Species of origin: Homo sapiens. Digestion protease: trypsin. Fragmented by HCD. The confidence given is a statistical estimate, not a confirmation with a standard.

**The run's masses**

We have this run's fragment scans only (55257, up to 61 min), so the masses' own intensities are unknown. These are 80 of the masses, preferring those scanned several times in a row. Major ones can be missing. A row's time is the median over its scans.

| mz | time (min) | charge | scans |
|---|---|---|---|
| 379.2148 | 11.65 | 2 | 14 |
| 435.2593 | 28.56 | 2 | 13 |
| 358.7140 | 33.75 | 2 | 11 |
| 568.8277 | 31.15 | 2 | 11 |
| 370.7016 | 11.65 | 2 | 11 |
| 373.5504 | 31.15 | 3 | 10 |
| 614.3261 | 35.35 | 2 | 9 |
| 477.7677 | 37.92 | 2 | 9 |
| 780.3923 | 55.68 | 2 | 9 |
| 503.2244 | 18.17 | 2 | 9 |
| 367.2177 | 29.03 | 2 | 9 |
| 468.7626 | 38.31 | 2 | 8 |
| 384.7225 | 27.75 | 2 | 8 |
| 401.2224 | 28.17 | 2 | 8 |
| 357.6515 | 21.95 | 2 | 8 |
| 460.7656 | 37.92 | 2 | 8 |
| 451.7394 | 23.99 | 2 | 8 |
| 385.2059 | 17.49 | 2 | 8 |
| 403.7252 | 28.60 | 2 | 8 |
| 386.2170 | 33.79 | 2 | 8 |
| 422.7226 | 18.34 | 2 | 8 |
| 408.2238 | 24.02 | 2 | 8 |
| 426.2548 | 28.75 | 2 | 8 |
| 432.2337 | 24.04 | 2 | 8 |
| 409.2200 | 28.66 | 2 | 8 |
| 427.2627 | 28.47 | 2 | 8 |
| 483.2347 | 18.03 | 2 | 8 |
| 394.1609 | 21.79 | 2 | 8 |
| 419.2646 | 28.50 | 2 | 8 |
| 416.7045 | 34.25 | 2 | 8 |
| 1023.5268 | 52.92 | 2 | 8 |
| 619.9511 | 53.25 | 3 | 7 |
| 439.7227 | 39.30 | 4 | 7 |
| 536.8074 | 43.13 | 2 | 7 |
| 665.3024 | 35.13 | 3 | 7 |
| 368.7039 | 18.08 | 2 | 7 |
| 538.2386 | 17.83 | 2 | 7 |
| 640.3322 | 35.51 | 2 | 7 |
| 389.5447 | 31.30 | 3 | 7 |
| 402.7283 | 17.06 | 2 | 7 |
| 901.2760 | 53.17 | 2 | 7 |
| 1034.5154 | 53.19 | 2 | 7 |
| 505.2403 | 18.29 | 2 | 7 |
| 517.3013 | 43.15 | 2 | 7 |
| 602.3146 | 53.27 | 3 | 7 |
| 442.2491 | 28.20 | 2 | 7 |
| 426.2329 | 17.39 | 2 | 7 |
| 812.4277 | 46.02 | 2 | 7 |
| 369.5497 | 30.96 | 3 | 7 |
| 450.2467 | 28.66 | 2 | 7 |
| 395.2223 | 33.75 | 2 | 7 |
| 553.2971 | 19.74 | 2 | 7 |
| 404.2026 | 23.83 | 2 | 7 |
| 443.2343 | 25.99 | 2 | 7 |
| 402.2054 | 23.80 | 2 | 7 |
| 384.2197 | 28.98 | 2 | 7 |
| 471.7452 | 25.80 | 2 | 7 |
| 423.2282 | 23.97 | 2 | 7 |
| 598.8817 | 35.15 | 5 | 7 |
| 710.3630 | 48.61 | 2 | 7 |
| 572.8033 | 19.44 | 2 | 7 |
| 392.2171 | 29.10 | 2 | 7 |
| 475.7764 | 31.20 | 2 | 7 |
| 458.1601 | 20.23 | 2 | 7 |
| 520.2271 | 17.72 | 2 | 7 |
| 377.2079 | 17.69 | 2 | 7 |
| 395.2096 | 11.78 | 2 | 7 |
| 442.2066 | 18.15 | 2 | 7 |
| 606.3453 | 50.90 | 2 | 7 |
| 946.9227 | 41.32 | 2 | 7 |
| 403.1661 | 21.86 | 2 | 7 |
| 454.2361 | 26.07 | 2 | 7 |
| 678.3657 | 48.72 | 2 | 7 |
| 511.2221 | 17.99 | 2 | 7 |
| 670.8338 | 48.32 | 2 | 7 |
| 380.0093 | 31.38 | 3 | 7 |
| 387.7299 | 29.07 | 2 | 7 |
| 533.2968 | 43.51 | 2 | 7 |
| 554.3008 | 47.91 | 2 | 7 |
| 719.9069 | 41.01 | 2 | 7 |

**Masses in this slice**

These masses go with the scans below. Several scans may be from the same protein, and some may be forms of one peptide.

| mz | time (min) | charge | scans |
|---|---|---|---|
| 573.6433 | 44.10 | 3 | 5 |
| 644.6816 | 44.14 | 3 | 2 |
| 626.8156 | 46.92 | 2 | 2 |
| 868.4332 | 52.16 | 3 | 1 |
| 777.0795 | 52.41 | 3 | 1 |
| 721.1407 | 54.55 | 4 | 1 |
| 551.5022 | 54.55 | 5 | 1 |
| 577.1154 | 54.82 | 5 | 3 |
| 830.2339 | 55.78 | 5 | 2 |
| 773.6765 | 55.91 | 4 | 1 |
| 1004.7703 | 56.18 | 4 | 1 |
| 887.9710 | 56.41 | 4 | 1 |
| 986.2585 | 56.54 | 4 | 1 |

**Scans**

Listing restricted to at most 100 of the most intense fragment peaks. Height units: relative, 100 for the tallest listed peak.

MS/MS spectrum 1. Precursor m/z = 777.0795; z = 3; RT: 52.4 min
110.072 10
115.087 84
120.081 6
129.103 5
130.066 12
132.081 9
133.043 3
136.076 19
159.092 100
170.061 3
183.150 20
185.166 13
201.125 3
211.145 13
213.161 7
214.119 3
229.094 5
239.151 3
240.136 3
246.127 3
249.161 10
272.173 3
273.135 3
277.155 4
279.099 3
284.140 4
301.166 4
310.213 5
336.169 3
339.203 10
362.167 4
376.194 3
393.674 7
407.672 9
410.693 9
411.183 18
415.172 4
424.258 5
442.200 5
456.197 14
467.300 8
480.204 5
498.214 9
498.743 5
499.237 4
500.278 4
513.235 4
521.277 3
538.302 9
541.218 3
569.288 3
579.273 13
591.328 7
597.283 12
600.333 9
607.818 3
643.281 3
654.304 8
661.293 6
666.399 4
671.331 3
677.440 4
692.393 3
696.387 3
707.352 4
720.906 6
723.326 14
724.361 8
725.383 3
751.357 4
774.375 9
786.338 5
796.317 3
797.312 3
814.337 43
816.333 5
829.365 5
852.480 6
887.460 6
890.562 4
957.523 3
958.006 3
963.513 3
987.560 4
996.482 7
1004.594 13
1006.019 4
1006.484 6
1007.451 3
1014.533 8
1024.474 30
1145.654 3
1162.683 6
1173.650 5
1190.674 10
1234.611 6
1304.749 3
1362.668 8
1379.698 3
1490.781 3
Top hit: C(cam)LHSVGC(cam)PLPLQKPLVNNWP [0.90]
Annotation: [(110.072, "immonium H"), (133.043, "a1"), (159.092, "immonium W"), (246.127, "a2"), (284.140, "y2-H2O"), (310.213, "internal PLV"), (339.203, "internal PLQ"), (407.672, "b7++"), (411.183, "b3"), (415.172, "internal NNW"), (424.258, "internal PLVN"), (456.197, "b8++"), (467.300, "internal PLQK"), (480.204, "b4-H2O"), (498.214, "b4"), (538.302, "internal PLVNN"), (569.288, "a5"), (579.273, "b5-H2O"), (597.283, "b5"), (654.304, "b6"), (677.440, "internal PLPLQK"), (786.338, "a7"), (796.317, "b7-H2O"), (814.337, "b7"), (996.482, "a9"), (1006.019, "b18-NH3++"), (1014.533, "b18++"), (1024.474, "b9"), (1234.611, "b11"), (1362.668, "b12"), (1490.781, "b13")]

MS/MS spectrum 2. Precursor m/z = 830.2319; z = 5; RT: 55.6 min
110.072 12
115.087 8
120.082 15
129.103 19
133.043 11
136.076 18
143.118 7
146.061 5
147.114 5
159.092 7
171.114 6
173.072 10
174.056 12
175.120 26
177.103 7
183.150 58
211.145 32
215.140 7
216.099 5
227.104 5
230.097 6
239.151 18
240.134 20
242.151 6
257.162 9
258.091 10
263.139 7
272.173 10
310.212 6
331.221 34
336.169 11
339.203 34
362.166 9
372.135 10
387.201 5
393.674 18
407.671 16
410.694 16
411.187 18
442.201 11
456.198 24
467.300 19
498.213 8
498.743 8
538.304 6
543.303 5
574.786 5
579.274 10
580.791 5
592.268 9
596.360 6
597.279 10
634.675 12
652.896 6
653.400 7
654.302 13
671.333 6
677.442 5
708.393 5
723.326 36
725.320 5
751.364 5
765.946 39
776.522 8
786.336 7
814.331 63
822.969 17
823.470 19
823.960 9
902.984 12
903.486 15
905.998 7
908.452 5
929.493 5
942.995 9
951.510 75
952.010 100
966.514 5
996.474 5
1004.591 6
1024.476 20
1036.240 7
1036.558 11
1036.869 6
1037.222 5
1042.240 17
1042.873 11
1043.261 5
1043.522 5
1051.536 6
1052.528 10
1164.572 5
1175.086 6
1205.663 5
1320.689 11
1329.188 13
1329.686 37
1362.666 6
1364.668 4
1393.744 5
Against scan 1, this peptide measures about 1817.91 Da heavier. Recurring here: scan 1's b4, b5, b6, b7, b7++, b8++, b9 and b12.
Top hit: C(cam)LHSVGC(cam)PLPLQKPLVNNW(diox)PC(cam)NPELTLIAHLPDRR [0.80]
Annotation: [(110.072, "immonium H"), (133.043, "a1"), (159.092, "immonium W"), (175.120, "y1"), (310.212, "internal PLV"), (331.221, "y2"), (339.203, "internal PLQ"), (372.135, "internal PC(cam)N"), (407.671, "b7++"), (411.187, "b3"), (456.198, "b8++"), (467.300, "internal PLQK"), (498.213, "b4"), (538.304, "internal PLVNN"), (543.303, "y4"), (579.274, "b5-H2O"), (596.360, "y10++"), (597.279, "b5"), (634.675, "y16+++"), (652.896, "y11++"), (653.400, "y11++ M+1"), (654.302, "b6"), (765.946, "y13++"), (786.336, "a7"), (814.331, "b7"), (822.969, "y14++"), (823.470, "y14++ M+1"), (902.984, "y15++"), (903.486, "y15++ M+1"), (942.995, "y16-NH3++"), (951.510, "y16++"), (952.010, "y16++ M+1"), (996.474, "a9"), (1024.476, "b9"), (1051.536, "y17-H2O++"), (1164.572, "b30+++"), (1320.689, "y22-NH3++"), (1329.188, "y22++"), (1329.686, "y34+++"), (1362.666, "b12")]

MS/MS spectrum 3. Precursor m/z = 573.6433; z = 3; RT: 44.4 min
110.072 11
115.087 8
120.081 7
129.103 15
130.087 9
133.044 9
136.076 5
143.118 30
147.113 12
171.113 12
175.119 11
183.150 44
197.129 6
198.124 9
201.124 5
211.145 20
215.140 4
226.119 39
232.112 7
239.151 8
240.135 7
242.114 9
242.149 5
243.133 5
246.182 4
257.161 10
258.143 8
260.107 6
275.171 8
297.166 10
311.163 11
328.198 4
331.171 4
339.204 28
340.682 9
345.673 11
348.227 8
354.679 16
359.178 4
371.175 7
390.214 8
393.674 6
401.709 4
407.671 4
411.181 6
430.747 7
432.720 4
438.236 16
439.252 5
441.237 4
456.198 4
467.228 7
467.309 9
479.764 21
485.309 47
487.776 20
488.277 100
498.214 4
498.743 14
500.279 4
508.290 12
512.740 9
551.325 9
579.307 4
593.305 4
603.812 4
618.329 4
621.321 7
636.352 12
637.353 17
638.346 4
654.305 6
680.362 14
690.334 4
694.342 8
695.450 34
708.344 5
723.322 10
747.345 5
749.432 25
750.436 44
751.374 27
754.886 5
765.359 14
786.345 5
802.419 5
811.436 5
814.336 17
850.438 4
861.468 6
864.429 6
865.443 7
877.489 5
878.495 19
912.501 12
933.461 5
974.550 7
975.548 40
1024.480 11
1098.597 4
Against scan 1, this peptide measures about 610.31 Da lighter. Shared peaks include that scan's b3, b4, b6, b7, b7++, b8++ and b9.
Top hit: C(cam)LHSVGC(cam)PLPLQKPL [0.65]
Annotation: [(110.072, "immonium H"), (133.044, "a1"), (211.145, "y2-H2O"), (348.227, "y6++"), (407.671, "b7++"), (411.181, "b3"), (456.198, "b8++"), (485.309, "y4"), (498.214, "b4"), (512.740, "b9++"), (654.305, "b6"), (695.450, "y6"), (786.345, "a7"), (814.336, "b7"), (1024.480, "b9")]

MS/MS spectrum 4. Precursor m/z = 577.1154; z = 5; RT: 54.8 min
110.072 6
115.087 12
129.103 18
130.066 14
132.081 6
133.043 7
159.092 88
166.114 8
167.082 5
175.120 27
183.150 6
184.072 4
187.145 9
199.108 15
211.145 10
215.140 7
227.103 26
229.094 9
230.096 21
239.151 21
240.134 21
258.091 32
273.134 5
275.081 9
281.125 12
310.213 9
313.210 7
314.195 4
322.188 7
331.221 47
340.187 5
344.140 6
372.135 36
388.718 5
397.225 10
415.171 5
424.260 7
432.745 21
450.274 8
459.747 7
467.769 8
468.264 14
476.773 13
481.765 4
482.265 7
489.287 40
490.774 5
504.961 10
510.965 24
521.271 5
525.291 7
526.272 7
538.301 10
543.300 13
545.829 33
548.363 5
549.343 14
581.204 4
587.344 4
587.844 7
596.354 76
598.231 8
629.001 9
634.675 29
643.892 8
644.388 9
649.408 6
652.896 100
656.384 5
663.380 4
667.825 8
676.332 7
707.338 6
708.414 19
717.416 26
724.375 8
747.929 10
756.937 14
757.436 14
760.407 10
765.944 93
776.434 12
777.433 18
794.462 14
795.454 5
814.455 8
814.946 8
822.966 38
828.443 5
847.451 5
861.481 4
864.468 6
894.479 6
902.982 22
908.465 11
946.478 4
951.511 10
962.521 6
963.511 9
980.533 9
Top hit: QKPLVNNWPC(cam)NPELTLIAHLPDRR [0.99]
Annotation: [(110.072, "immonium H"), (133.043, "immonium C(cam)"), (159.092, "immonium W"), (166.114, "y2++"), (175.120, "y1"), (183.150, "internal PL-CO"), (187.145, "internal LT-CO"), (199.108, "internal PE-CO"), (211.145, "internal PL"), (215.140, "internal LT"), (227.103, "internal PE"), (229.094, "internal NN"), (230.096, "internal PC(cam)-CO"), (239.151, "b2-H2O"), (240.134, "b2-NH3"), (258.091, "internal PC(cam)"), (275.081, "internal C(cam)N"), (310.213, "internal PLV"), (313.210, "y2-H2O"), (314.195, "y2-NH3"), (322.188, "internal IAH"), (331.221, "y2"), (340.187, "internal PEL"), (372.135, "internal PC(cam)N"), (397.225, "y6++"), (415.171, "internal NNW"), (424.260, "internal PLVN"), (432.745, "y7++"), (450.274, "b4-NH3"), (481.765, "b8-H2O++"), (489.287, "y8++"), (490.774, "b8++"), (510.965, "y13+++"), (525.291, "y4-H2O"), (526.272, "y4-NH3"), (538.301, "internal PLVNN"), (543.300, "y4"), (545.829, "y9++"), (548.363, "b5-H2O"), (549.343, "b5-NH3"), (587.344, "y10-H2O++"), (587.844, "y10-NH3++"), (596.354, "y10++"), (598.231, "internal PC(cam)NPE"), (634.675, "y16+++"), (643.892, "y11-H2O++"), (644.388, "y11-NH3++"), (652.896, "y11++"), (656.384, "y5"), (663.380, "b6-NH3"), (667.825, "b11-NH3++"), (676.332, "b11++"), (708.414, "y12-H2O++"), (717.416, "y12++"), (724.375, "internal PLVNNW"), (756.937, "y13-H2O++"), (757.436, "y13-NH3++"), (765.944, "y13++"), (777.433, "b7-NH3"), (794.462, "b7"), (814.455, "y14-NH3++"), (822.966, "y14++"), (847.451, "y7-NH3"), (902.982, "y15++"), (951.511, "y16++"), (962.521, "b8-H2O"), (963.511, "b8-NH3"), (980.533, "b8")]

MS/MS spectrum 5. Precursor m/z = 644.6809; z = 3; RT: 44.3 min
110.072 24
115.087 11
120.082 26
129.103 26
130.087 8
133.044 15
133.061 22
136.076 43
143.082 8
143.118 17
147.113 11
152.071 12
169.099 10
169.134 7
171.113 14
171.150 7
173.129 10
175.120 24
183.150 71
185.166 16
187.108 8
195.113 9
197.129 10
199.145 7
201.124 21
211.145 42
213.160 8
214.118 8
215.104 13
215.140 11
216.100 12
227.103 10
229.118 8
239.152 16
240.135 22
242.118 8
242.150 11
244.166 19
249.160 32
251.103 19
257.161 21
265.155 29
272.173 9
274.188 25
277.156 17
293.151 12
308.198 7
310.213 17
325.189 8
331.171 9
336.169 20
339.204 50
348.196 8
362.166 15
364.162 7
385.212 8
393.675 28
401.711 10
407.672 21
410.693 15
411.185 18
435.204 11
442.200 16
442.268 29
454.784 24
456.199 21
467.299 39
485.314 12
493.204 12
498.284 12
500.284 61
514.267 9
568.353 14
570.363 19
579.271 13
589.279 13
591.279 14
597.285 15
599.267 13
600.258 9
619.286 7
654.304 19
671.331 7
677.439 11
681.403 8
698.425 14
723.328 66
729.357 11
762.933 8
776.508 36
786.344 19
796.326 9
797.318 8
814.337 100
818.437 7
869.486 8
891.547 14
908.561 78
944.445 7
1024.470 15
Against scan 1, the neutral mass is about 397.20 Da lighter. Recurring here: scan 1's b3, b5, b6, b7, b7++, b8++ and b9.
Top hit: C(cam)LHSVGC(cam)PLPLQKPLVN [0.99]
Annotation: [(110.072, "immonium H"), (133.044, "a1"), (133.061, "y1"), (214.118, "y2-H2O"), (215.104, "y2-NH3"), (308.198, "internal PLP"), (310.213, "internal PLV"), (339.204, "internal PLQ"), (407.672, "b7++"), (411.185, "b3"), (442.268, "y4"), (454.784, "y8++"), (456.199, "b8++"), (467.299, "internal PLQK"), (570.363, "y5"), (579.271, "b5-H2O"), (597.285, "b5"), (654.304, "b6"), (677.439, "internal PLPLQK"), (698.425, "y6"), (786.344, "a7"), (796.326, "b7-H2O"), (814.337, "b7"), (908.561, "y8"), (1024.470, "b9")]

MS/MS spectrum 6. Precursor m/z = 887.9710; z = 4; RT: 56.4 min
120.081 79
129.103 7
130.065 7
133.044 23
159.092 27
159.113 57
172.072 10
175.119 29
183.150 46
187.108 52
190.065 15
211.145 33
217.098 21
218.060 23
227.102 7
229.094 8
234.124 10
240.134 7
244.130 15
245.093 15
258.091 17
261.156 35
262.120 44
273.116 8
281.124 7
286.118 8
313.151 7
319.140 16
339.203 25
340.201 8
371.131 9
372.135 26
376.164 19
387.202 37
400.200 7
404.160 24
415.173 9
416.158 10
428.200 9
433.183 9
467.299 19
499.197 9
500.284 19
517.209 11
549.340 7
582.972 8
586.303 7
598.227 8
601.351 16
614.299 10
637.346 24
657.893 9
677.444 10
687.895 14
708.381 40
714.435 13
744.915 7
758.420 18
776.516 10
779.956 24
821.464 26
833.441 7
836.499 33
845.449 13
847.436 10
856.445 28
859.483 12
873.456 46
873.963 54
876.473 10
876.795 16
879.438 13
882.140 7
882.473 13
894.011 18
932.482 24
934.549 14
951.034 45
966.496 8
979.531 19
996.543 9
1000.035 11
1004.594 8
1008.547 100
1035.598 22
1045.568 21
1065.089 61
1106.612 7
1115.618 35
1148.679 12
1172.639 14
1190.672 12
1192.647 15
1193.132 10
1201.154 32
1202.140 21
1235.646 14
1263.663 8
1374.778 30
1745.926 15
Top hit: SVGC(cam)PLPLQKPLVNNWPC(cam)NPELTLIAHLPDR [0.99]
Annotation: [(133.044, "immonium C(cam)"), (159.092, "immonium W"), (159.113, "a2"), (175.119, "y1"), (187.108, "b2"), (244.130, "b3"), (339.203, "internal PLQ"), (372.135, "internal PC(cam)N"), (376.164, "a4"), (387.202, "y3"), (404.160, "b4"), (415.173, "internal NNW"), (428.200, "internal GC(cam)PL"), (467.299, "internal PLQK"), (500.284, "y4"), (549.340, "internal PLPLQ"), (586.303, "a6"), (598.227, "internal PC(cam)NPE"), (614.299, "b6"), (637.346, "y5"), (687.895, "y12++"), (708.381, "y6"), (744.915, "y13++"), (821.464, "y7"), (873.456, "y15++"), (873.963, "y15++ M+1"), (934.549, "y8"), (966.496, "y16++"), (1035.598, "y9"), (1148.679, "y10"), (1374.778, "y12")]

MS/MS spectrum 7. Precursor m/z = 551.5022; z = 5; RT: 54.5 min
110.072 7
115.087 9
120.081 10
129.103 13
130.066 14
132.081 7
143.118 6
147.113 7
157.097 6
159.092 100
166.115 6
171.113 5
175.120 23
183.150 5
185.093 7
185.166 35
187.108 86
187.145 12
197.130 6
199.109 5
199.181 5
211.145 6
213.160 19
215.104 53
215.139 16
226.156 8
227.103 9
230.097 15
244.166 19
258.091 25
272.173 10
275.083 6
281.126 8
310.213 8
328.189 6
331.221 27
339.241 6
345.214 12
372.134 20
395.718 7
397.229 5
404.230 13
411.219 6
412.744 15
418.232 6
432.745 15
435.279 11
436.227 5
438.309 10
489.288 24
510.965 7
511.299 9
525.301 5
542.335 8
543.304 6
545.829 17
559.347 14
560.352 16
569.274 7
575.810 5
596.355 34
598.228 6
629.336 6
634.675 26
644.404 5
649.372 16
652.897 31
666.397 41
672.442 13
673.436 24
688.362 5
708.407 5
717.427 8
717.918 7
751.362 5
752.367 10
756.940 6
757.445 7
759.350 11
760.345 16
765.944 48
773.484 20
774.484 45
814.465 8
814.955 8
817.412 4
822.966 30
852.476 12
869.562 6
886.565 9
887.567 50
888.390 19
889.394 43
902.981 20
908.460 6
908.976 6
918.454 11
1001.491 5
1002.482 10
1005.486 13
Relative to scan 4, the neutral mass is about 128.07 Da lighter. Shared peaks include that scan's y9++, y10++, y11++, y13++, y13+++, y14++, y15++ and y16+++. Shifted by that mass: scan 4's b7 to 666.397 (b6 here), b8 to 852.476 (b7 here).
Top hit: KPLVNNWPC(cam)NPELTLIAHLPDRR [0.99]
Annotation: [(110.072, "immonium H"), (159.092, "immonium W"), (166.115, "y2++"), (175.120, "y1"), (211.145, "b4-NH3++"), (226.156, "b2"), (310.213, "internal PLV"), (331.221, "y2"), (339.241, "b3"), (372.134, "internal PC(cam)N"), (397.229, "y6++"), (418.232, "b7-NH3++"), (432.745, "y7++"), (438.309, "b4"), (489.288, "y8++"), (510.965, "y13+++"), (511.299, "y13+++ M+1"), (543.304, "y4"), (545.829, "y9++"), (596.355, "y10++"), (598.228, "internal PC(cam)NPE"), (634.675, "y16+++"), (649.372, "b6-NH3"), (652.897, "y11++"), (666.397, "b6"), (708.407, "y12-H2O++"), (756.940, "y13-H2O++"), (757.445, "y13-H2O++ M+1"), (765.944, "y13++"), (822.966, "y14++"), (852.476, "b7"), (902.981, "y15++")]

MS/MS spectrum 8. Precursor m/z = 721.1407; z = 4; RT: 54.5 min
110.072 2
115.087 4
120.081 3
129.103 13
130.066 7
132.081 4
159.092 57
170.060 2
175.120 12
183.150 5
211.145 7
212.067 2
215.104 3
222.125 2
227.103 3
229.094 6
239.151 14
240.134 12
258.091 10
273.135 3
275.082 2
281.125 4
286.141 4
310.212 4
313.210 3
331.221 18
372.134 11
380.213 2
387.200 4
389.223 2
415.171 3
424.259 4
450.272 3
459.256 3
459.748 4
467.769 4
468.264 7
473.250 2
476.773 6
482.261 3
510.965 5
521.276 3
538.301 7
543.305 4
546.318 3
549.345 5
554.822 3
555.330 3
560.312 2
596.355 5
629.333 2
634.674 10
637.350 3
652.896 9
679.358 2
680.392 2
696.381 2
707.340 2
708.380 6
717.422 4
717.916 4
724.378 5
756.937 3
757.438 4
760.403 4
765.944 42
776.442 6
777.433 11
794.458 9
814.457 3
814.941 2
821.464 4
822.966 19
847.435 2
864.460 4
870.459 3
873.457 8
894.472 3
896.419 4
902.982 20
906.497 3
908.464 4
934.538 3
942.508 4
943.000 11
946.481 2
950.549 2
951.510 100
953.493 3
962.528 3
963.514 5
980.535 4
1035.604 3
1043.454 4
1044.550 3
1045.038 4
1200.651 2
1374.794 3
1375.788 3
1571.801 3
The same neutral mass as scan 4, at another charge and at about the same time. Recurring here: scan 4's y11++, y12++, y13++, y13+++, y14++, y15++, y16++ and y16+++.
Top hit: QKPLVNNWPC(cam)NPELTLIAHLPDRR [0.99]
Annotation: [(110.072, "immonium H"), (159.092, "immonium W"), (175.120, "y1"), (183.150, "internal PL-CO"), (211.145, "internal PL"), (227.103, "internal PE"), (229.094, "internal NN"), (239.151, "b2-H2O"), (240.134, "b2-NH3"), (258.091, "internal PC(cam)"), (275.082, "internal C(cam)N"), (310.212, "internal PLV"), (313.210, "y2-H2O"), (331.221, "y2"), (372.134, "internal PC(cam)N"), (415.171, "internal NNW"), (424.259, "internal PLVN"), (450.272, "b4-NH3"), (482.261, "b8-NH3++"), (510.965, "y13+++"), (538.301, "internal PLVNN"), (543.305, "y4"), (549.345, "b5-NH3"), (596.355, "y10++"), (634.674, "y16+++"), (652.896, "y11++"), (717.422, "y12++"), (724.378, "internal PLVNNW"), (756.937, "y13-H2O++"), (757.438, "y13-NH3++"), (765.944, "y13++"), (776.442, "b7-H2O"), (777.433, "b7-NH3"), (794.458, "b7"), (814.457, "y14-NH3++"), (822.966, "y14++"), (894.472, "y15-NH3++"), (902.982, "y15++"), (942.508, "y16-H2O++"), (943.000, "y16-NH3++"), (951.510, "y16++"), (962.528, "b8-H2O"), (963.514, "b8-NH3"), (980.535, "b8"), (1044.550, "y17++")]

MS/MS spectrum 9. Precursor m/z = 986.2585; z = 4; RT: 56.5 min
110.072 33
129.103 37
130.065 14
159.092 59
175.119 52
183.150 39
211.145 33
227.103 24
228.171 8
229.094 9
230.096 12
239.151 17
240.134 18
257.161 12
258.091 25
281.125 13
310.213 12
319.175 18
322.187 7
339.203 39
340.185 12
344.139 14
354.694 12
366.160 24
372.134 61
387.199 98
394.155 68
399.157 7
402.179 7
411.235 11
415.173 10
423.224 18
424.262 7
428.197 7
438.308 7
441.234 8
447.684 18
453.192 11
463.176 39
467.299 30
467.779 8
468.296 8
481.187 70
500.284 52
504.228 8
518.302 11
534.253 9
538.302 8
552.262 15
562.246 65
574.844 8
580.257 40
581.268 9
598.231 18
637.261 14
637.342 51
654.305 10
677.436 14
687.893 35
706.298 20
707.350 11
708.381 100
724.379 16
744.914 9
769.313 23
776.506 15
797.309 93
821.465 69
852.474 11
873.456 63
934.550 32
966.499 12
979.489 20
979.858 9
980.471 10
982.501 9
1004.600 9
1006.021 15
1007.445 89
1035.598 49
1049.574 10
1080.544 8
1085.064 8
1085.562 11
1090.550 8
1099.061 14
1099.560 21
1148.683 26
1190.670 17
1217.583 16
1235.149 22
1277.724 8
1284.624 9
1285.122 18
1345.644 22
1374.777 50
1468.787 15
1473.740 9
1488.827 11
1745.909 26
Compared with scan 6, the neutral mass is about 393.15 Da heavier. The peaks in common include scan 6's y8, y9, y10, y12, y12++, y13++, y15++ and y16++. Moved by the same mass: that scan's b2 to 580.257 (b5 here), b4 to 797.309 (b7 here), b6 to 1007.445 (b9 here).
Top hit: C(pyrocam)LHSVGC(cam)PLPLQKPLVNNWPC(cam)NPELTLIAHLPDR [0.70]
Annotation: [(110.072, "immonium H"), (159.092, "immonium W"), (175.119, "y1"), (183.150, "internal PL-CO"), (211.145, "internal PL"), (227.103, "internal PE"), (229.094, "internal NN"), (230.096, "internal C(cam)P-CO"), (257.161, "internal QK"), (258.091, "internal C(cam)P"), (310.213, "internal PLV"), (319.175, "y5++"), (322.187, "internal IAH"), (339.203, "internal PLQ"), (340.185, "internal PEL"), (354.694, "y6++"), (366.160, "a3"), (372.134, "internal PC(cam)N"), (387.199, "y3"), (394.155, "b3"), (399.157, "b7++"), (411.235, "y7++"), (415.173, "internal NNW"), (428.197, "internal GC(cam)PL"), (438.308, "internal KPLV"), (441.234, "internal PELT"), (447.684, "b8++"), (453.192, "a4"), (463.176, "b4-H2O"), (467.299, "internal PLQK"), (467.779, "y8++"), (481.187, "b4"), (500.284, "y4"), (504.228, "b9++"), (518.302, "y9++"), (538.302, "internal PLVNN"), (552.262, "a5"), (562.246, "b5-H2O"), (574.844, "y10++"), (580.257, "b5"), (598.231, "internal PC(cam)NPE"), (637.342, "y5"), (677.436, "internal PLPLQK"), (687.893, "y12++"), (708.381, "y6"), (724.379, "internal PLVNNW"), (744.914, "y13++"), (769.313, "a7"), (797.309, "b7"), (821.465, "y7"), (873.456, "y15++"), (934.550, "y8"), (966.499, "y16++"), (1006.021, "b18++"), (1007.445, "b9"), (1035.598, "y9"), (1080.544, "y18++"), (1090.550, "b19-NH3++"), (1099.061, "b19++"), (1099.560, "b19++ M+1"), (1148.683, "y10"), (1217.583, "b11"), (1235.149, "y21++"), (1277.724, "y11"), (1284.624, "b22++"), (1285.122, "b22++ M+1"), (1345.644, "b12"), (1374.777, "y12"), (1473.740, "b13"), (1488.827, "y13"), (1745.909, "y15")]

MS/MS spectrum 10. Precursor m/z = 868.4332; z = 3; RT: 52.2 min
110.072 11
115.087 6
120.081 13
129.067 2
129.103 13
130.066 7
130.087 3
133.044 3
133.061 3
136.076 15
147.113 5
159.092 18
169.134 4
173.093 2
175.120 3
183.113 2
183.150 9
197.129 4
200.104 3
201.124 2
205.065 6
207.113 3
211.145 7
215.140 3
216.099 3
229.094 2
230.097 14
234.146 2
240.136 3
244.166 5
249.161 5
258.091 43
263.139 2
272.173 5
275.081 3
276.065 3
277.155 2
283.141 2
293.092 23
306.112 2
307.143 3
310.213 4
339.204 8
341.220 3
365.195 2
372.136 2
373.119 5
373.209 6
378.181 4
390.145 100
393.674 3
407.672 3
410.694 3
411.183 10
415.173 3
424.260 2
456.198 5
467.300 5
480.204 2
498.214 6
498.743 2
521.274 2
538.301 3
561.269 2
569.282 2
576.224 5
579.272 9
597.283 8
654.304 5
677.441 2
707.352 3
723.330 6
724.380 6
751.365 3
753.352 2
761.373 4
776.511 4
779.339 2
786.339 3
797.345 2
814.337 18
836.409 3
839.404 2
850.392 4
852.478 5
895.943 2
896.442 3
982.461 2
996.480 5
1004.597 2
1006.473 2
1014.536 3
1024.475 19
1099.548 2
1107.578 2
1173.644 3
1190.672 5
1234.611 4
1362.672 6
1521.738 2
Against scan 1, the neutral mass is about 274.06 Da heavier. Shared peaks include scan 1's b6, b7, b7++, b8++, b9, b11, b12 and b18++.
Top hit: C(cam)LHSVGC(cam)PLPLQKPLVNNWPC(cam)N [0.99]
Annotation: [(110.072, "immonium H"), (133.044, "a1"), (133.061, "y1"), (159.092, "immonium W"), (183.150, "internal PL-CO"), (211.145, "internal PL"), (229.094, "internal NN"), (230.097, "internal C(cam)P-CO"), (258.091, "internal C(cam)P"), (275.081, "y2-H2O"), (276.065, "y2-NH3"), (293.092, "y2"), (310.213, "internal PLV"), (339.204, "internal PLQ"), (372.136, "y3-H2O"), (373.119, "y3-NH3"), (390.145, "y3"), (407.672, "b7++"), (411.183, "b3"), (415.173, "internal NNW"), (424.260, "internal PLVN"), (456.198, "b8++"), (467.300, "internal PLQK"), (480.204, "b4-H2O"), (498.214, "b4"), (538.301, "internal PLVNN"), (561.269, "b10++"), (576.224, "y4"), (579.272, "b5-H2O"), (597.283, "b5"), (654.304, "b6"), (677.441, "internal PLPLQK"), (724.380, "internal PLVNNW"), (786.339, "a7"), (814.337, "b7"), (996.480, "a9"), (1006.473, "b9-H2O"), (1014.536, "b18++"), (1024.475, "b9"), (1107.578, "b19++"), (1234.611, "b11"), (1362.672, "b12")]

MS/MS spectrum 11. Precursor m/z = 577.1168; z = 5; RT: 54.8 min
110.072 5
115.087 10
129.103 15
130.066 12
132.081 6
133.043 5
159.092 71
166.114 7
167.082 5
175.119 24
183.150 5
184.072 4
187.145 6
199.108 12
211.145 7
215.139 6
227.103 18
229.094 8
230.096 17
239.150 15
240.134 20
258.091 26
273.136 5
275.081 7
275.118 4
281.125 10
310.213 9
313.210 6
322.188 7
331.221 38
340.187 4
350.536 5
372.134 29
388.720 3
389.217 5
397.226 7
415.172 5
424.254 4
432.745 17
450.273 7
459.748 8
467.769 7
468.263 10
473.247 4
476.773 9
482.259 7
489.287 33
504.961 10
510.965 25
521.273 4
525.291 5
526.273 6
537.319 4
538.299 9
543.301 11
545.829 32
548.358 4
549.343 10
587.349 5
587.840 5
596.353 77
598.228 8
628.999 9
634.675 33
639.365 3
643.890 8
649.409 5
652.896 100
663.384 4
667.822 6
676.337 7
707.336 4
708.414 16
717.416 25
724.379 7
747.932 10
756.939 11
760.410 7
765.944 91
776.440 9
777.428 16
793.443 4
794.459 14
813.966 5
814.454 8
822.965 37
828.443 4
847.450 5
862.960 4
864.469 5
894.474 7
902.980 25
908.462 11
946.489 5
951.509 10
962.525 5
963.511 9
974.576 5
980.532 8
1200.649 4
Same precursor as scan 4 and at about the same time. Shared peaks include scan 4's y11++, y12++, y13++, y13+++, y14++, y15++, y16++ and y16+++.
Top hit: QKPLVNNWPC(cam)NPELTLIAHLPDRR [0.90]
Annotation: [(110.072, "immonium H"), (133.043, "immonium C(cam)"), (159.092, "immonium W"), (166.114, "y2++"), (175.119, "y1"), (183.150, "internal PL-CO"), (187.145, "internal LT-CO"), (199.108, "internal PE-CO"), (211.145, "internal PL"), (215.139, "internal LT"), (227.103, "internal PE"), (229.094, "internal NN"), (230.096, "internal PC(cam)-CO"), (239.150, "b2-H2O"), (240.134, "b2-NH3"), (258.091, "internal PC(cam)"), (275.081, "internal C(cam)N"), (310.213, "internal PLV"), (313.210, "y2-H2O"), (322.188, "internal IAH"), (331.221, "y2"), (340.187, "internal PEL"), (372.134, "internal PC(cam)N"), (389.217, "b7-NH3++"), (397.226, "y6++"), (415.172, "internal NNW"), (424.254, "internal PLVN"), (432.745, "y7++"), (450.273, "b4-NH3"), (482.259, "b8-NH3++"), (489.287, "y8++"), (510.965, "y13+++"), (525.291, "y4-H2O"), (526.273, "y4-NH3"), (537.319, "y9-NH3++"), (538.299, "internal PLVNN"), (543.301, "y4"), (545.829, "y9++"), (548.358, "b5-H2O"), (549.343, "b5-NH3"), (587.349, "y10-H2O++"), (587.840, "y10-NH3++"), (596.353, "y10++"), (598.228, "internal PC(cam)NPE"), (634.675, "y16+++"), (639.365, "y5-NH3"), (643.890, "y11-H2O++"), (652.896, "y11++"), (663.384, "b6-NH3"), (667.822, "b11-NH3++"), (676.337, "b11++"), (708.414, "y12-H2O++"), (717.416, "y12++"), (724.379, "internal PLVNNW"), (756.939, "y13-H2O++"), (765.944, "y13++"), (776.440, "b7-H2O"), (777.428, "b7-NH3"), (793.443, "y6"), (794.459, "b7"), (813.966, "y14-H2O++"), (814.454, "y14-NH3++"), (822.965, "y14++"), (847.450, "y7-NH3"), (894.474, "y15-NH3++"), (902.980, "y15++"), (951.509, "y16++"), (962.525, "b8-H2O"), (963.511, "b8-NH3"), (980.532, "b8")]

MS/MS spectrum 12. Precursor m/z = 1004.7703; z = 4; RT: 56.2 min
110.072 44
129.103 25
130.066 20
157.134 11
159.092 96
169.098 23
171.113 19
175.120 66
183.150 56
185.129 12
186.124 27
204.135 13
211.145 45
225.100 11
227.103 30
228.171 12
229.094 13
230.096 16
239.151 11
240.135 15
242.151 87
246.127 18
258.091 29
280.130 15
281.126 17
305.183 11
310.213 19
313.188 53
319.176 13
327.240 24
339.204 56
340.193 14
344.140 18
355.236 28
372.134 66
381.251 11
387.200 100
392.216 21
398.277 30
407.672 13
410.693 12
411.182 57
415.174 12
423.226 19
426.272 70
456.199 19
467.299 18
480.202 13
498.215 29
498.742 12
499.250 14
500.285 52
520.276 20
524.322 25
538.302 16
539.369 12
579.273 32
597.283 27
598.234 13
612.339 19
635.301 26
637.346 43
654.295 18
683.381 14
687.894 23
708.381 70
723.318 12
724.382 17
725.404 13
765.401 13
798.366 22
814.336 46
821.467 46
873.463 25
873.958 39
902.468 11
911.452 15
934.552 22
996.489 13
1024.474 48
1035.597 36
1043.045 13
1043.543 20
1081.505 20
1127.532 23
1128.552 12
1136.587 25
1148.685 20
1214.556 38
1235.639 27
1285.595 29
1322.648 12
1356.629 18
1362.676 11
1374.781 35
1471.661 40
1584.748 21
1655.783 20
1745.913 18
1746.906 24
Top hit: not identified

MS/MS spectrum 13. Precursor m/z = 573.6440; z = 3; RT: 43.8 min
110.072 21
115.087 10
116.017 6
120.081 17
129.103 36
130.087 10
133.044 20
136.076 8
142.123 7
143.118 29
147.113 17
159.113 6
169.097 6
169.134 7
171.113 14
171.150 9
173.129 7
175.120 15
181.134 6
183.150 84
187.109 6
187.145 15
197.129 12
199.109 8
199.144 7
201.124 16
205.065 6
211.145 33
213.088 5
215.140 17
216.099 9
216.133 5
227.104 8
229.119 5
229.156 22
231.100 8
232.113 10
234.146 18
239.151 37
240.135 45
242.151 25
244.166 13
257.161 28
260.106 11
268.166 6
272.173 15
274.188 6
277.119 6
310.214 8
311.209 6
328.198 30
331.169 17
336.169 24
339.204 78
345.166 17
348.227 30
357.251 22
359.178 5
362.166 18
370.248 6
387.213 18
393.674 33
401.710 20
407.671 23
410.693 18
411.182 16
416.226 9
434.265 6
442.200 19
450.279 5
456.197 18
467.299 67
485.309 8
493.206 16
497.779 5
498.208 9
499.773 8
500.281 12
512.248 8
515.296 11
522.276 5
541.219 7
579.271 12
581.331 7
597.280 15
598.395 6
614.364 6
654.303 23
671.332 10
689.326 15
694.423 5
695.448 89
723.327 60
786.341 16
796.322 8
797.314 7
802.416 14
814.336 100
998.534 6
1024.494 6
Compared with scan 5, the neutral mass is about 213.11 Da lighter. Shared peaks include that scan's b3, b5, b6, b7, b7++ and b8++. Moved by the same mass, divided by the ion's charge: that scan's y4 to 229.156 (y2 here), y5 to 357.251 (y3 here), y6 to 485.309 (y4 here), y8 to 695.448 (y6 here), y8++ to 348.227 (y6++ here).
Top hit: C(cam)LHSVGC(cam)PLPLQKPL [0.99]
Annotation: [(110.072, "immonium H"), (133.044, "a1"), (211.145, "y2-H2O"), (229.156, "y2"), (339.204, "internal PLQ"), (348.227, "y6++"), (357.251, "y3"), (370.248, "internal LQK"), (407.671, "b7++"), (411.182, "b3"), (456.197, "b8++"), (467.299, "y4-H2O"), (485.309, "y4"), (579.271, "b5-H2O"), (597.280, "b5"), (598.395, "y5"), (654.303, "b6"), (695.448, "y6"), (786.341, "a7"), (796.322, "b7-H2O"), (814.336, "b7")]

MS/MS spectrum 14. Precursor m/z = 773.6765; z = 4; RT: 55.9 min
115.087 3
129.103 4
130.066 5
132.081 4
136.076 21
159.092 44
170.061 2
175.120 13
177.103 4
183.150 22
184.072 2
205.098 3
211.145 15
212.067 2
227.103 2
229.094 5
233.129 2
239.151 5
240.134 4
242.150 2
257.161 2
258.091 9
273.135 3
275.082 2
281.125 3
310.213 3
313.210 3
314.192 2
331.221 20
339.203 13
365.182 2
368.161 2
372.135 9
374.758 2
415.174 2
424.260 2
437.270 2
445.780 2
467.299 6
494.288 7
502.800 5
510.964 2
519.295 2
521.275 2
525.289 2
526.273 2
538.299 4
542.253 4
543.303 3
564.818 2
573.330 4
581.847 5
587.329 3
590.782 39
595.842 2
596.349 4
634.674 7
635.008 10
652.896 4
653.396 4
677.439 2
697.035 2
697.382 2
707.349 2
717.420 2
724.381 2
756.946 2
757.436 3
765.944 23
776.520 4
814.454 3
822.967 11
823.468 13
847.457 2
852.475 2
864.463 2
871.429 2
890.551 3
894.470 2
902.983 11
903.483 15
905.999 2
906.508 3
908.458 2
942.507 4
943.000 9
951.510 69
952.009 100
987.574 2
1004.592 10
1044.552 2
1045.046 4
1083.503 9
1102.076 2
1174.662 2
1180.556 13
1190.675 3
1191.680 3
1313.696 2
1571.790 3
Compared with scan 11, the neutral mass is about 210.13 Da heavier. Recurring here: that scan's y11++, y12++, y13++, y13+++, y14++, y15++, y16++ and y16+++. Moved by the same mass: that scan's b7 to 1004.592 (b9 here), b8 to 1190.675 (b10 here).
Top hit: PLQKPLVNNWPC(cam)NPELTLIAHLPDRR [0.99]
Annotation: [(159.092, "immonium W"), (175.120, "y1"), (183.150, "a2"), (211.145, "b2"), (227.103, "internal PE"), (229.094, "internal NN"), (242.150, "internal LQ"), (257.161, "internal QK"), (258.091, "internal PC(cam)"), (275.082, "internal C(cam)N"), (310.213, "internal PLV"), (313.210, "y2-H2O"), (314.192, "y2-NH3"), (331.221, "y2"), (339.203, "b3"), (372.135, "internal PC(cam)N"), (415.174, "internal NNW"), (424.260, "internal PLVN"), (437.270, "b8-NH3++"), (445.780, "b8++"), (467.299, "b4"), (494.288, "b9-NH3++"), (502.800, "b9++"), (510.964, "y13+++"), (525.289, "y4-H2O"), (526.273, "y4-NH3"), (538.299, "internal PLVNN"), (543.303, "y4"), (587.329, "b10-NH3++"), (595.842, "b10++"), (596.349, "y10++"), (634.674, "y16+++"), (635.008, "y16+++ M+1"), (652.896, "y11++"), (653.396, "y11++ M+1"), (677.439, "b6"), (717.420, "y12++"), (724.381, "b12++"), (756.946, "y13-H2O++"), (757.436, "y13-NH3++"), (765.944, "y13++"), (814.454, "y14-NH3++"), (822.967, "y14++"), (823.468, "y14++ M+1"), (847.457, "y7-NH3"), (890.551, "b8"), (894.470, "y15-NH3++"), (902.983, "y15++"), (903.483, "y15++ M+1"), (942.507, "y16-H2O++"), (943.000, "y16-NH3++"), (951.510, "y16++"), (952.009, "y16++ M+1"), (987.574, "b9-NH3"), (1004.592, "b9"), (1044.552, "y17++"), (1045.046, "y17++ M+1"), (1174.662, "y10-NH3"), (1190.675, "b10"), (1191.680, "b10 M+1")]

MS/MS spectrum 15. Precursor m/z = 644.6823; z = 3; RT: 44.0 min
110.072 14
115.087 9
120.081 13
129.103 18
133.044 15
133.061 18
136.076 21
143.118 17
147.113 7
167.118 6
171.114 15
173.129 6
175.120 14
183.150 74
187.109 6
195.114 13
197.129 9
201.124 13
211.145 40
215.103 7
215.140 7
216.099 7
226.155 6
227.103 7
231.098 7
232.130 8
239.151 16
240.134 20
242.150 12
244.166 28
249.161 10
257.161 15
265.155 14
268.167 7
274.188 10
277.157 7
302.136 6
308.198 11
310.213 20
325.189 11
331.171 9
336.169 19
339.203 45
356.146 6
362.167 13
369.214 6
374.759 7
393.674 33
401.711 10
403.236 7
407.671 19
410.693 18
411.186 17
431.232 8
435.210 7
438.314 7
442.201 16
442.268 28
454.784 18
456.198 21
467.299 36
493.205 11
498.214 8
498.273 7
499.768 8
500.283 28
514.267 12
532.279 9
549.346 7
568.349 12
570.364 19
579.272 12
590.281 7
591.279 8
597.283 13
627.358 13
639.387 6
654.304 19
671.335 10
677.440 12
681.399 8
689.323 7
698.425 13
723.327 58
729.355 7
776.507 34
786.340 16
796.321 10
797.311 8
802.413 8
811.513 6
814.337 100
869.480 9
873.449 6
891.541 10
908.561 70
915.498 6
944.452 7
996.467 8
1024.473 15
The same precursor as scan 5 and at about the same time. Recurring here: scan 5's b8++, b9, y1, y4, y5, y6, y8 and y8++.
Top hit: C(cam)LHSVGC(cam)PLPLQKPLVN [0.99]
Annotation: [(110.072, "immonium H"), (133.044, "a1"), (133.061, "y1"), (215.103, "y2-NH3"), (232.130, "y2"), (308.198, "internal PLP"), (310.213, "internal PLV"), (339.203, "internal PLQ"), (407.671, "b7++"), (411.186, "b3"), (442.268, "y4"), (454.784, "y8++"), (456.198, "b8++"), (467.299, "internal PLQK"), (498.214, "b4"), (570.364, "y5"), (579.272, "b5-H2O"), (597.283, "b5"), (654.304, "b6"), (677.440, "internal PLPLQK"), (681.399, "y6-NH3"), (698.425, "y6"), (786.340, "a7"), (796.321, "b7-H2O"), (811.513, "y7"), (814.337, "b7"), (891.541, "y8-NH3"), (908.561, "y8"), (1024.473, "b9")]

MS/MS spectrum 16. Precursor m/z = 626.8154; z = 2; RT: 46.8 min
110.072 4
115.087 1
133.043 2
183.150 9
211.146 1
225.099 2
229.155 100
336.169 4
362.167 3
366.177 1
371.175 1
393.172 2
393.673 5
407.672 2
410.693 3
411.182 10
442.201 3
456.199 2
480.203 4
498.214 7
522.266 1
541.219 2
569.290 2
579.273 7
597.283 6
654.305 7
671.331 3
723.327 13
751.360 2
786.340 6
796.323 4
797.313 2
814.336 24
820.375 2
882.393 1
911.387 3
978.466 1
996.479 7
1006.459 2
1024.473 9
Compared with scan 13, the neutral mass is about 466.29 Da lighter. The peaks in common include scan 13's b3, b5, b6, b7, b7++, b8++ and y2.
Top hit: C(cam)LHSVGC(cam)PLPL [0.99]
Annotation: [(110.072, "immonium H"), (133.043, "a1"), (211.146, "y2-H2O"), (225.099, "internal HS"), (229.155, "y2"), (371.175, "internal C(cam)PL"), (393.172, "b3-H2O"), (407.672, "b7++"), (411.182, "b3"), (456.199, "b8++"), (480.203, "b4-H2O"), (498.214, "b4"), (569.290, "a5"), (579.273, "b5-H2O"), (597.283, "b5"), (654.305, "b6"), (786.340, "a7"), (796.323, "b7-H2O"), (814.336, "b7"), (911.387, "b8"), (996.479, "a9"), (1006.459, "b9-H2O"), (1024.473, "b9")]

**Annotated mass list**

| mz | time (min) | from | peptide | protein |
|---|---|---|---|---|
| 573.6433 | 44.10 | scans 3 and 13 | C(cam)LHSVGC(cam)PLPLQKPL | PCK1 |
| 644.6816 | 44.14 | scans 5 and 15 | C(cam)LHSVGC(cam)PLPLQKPLVN | PCK1 |
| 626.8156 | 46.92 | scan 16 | C(cam)LHSVGC(cam)PLPL | PCK1 |
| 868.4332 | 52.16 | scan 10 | C(cam)LHSVGC(cam)PLPLQKPLVNNWPC(cam)N | PCK1 |
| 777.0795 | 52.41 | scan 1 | C(cam)LHSVGC(cam)PLPLQKPLVNNWP | PCK1 |
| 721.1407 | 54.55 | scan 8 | QKPLVNNWPC(cam)NPELTLIAHLPDRR | PCK1 |
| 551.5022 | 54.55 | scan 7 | KPLVNNWPC(cam)NPELTLIAHLPDRR | PCK1 |
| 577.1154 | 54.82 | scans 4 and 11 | QKPLVNNWPC(cam)NPELTLIAHLPDRR | PCK1 |
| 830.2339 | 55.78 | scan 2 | C(cam)LHSVGC(cam)PLPLQKPLVNNW(diox)PC(cam)NPELTLIAHLPDRR (uncertain) | PCK1, if the peptide is right |
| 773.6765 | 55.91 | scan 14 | PLQKPLVNNWPC(cam)NPELTLIAHLPDRR | PCK1 |
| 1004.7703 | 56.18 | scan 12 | unassigned | - |
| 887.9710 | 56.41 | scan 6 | SVGC(cam)PLPLQKPLVNNWPC(cam)NPELTLIAHLPDR | PCK1 |
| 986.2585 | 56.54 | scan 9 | C(pyrocam)LHSVGC(cam)PLPLQKPLVNNWPC(cam)NPELTLIAHLPDR (uncertain) | PCK1, if the peptide is right |

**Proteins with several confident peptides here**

- Scans 1, 4, 5, 6, 7, 8, 10, 11, 13, 14, 15 and 16: 9 peptides of Phosphoenolpyruvate carboxykinase, cytosolic [GTP] (PCK1, P35558). These scans cover residues 192-226 of its 622 residues. Scans 2, 3 and 9 may belong here too.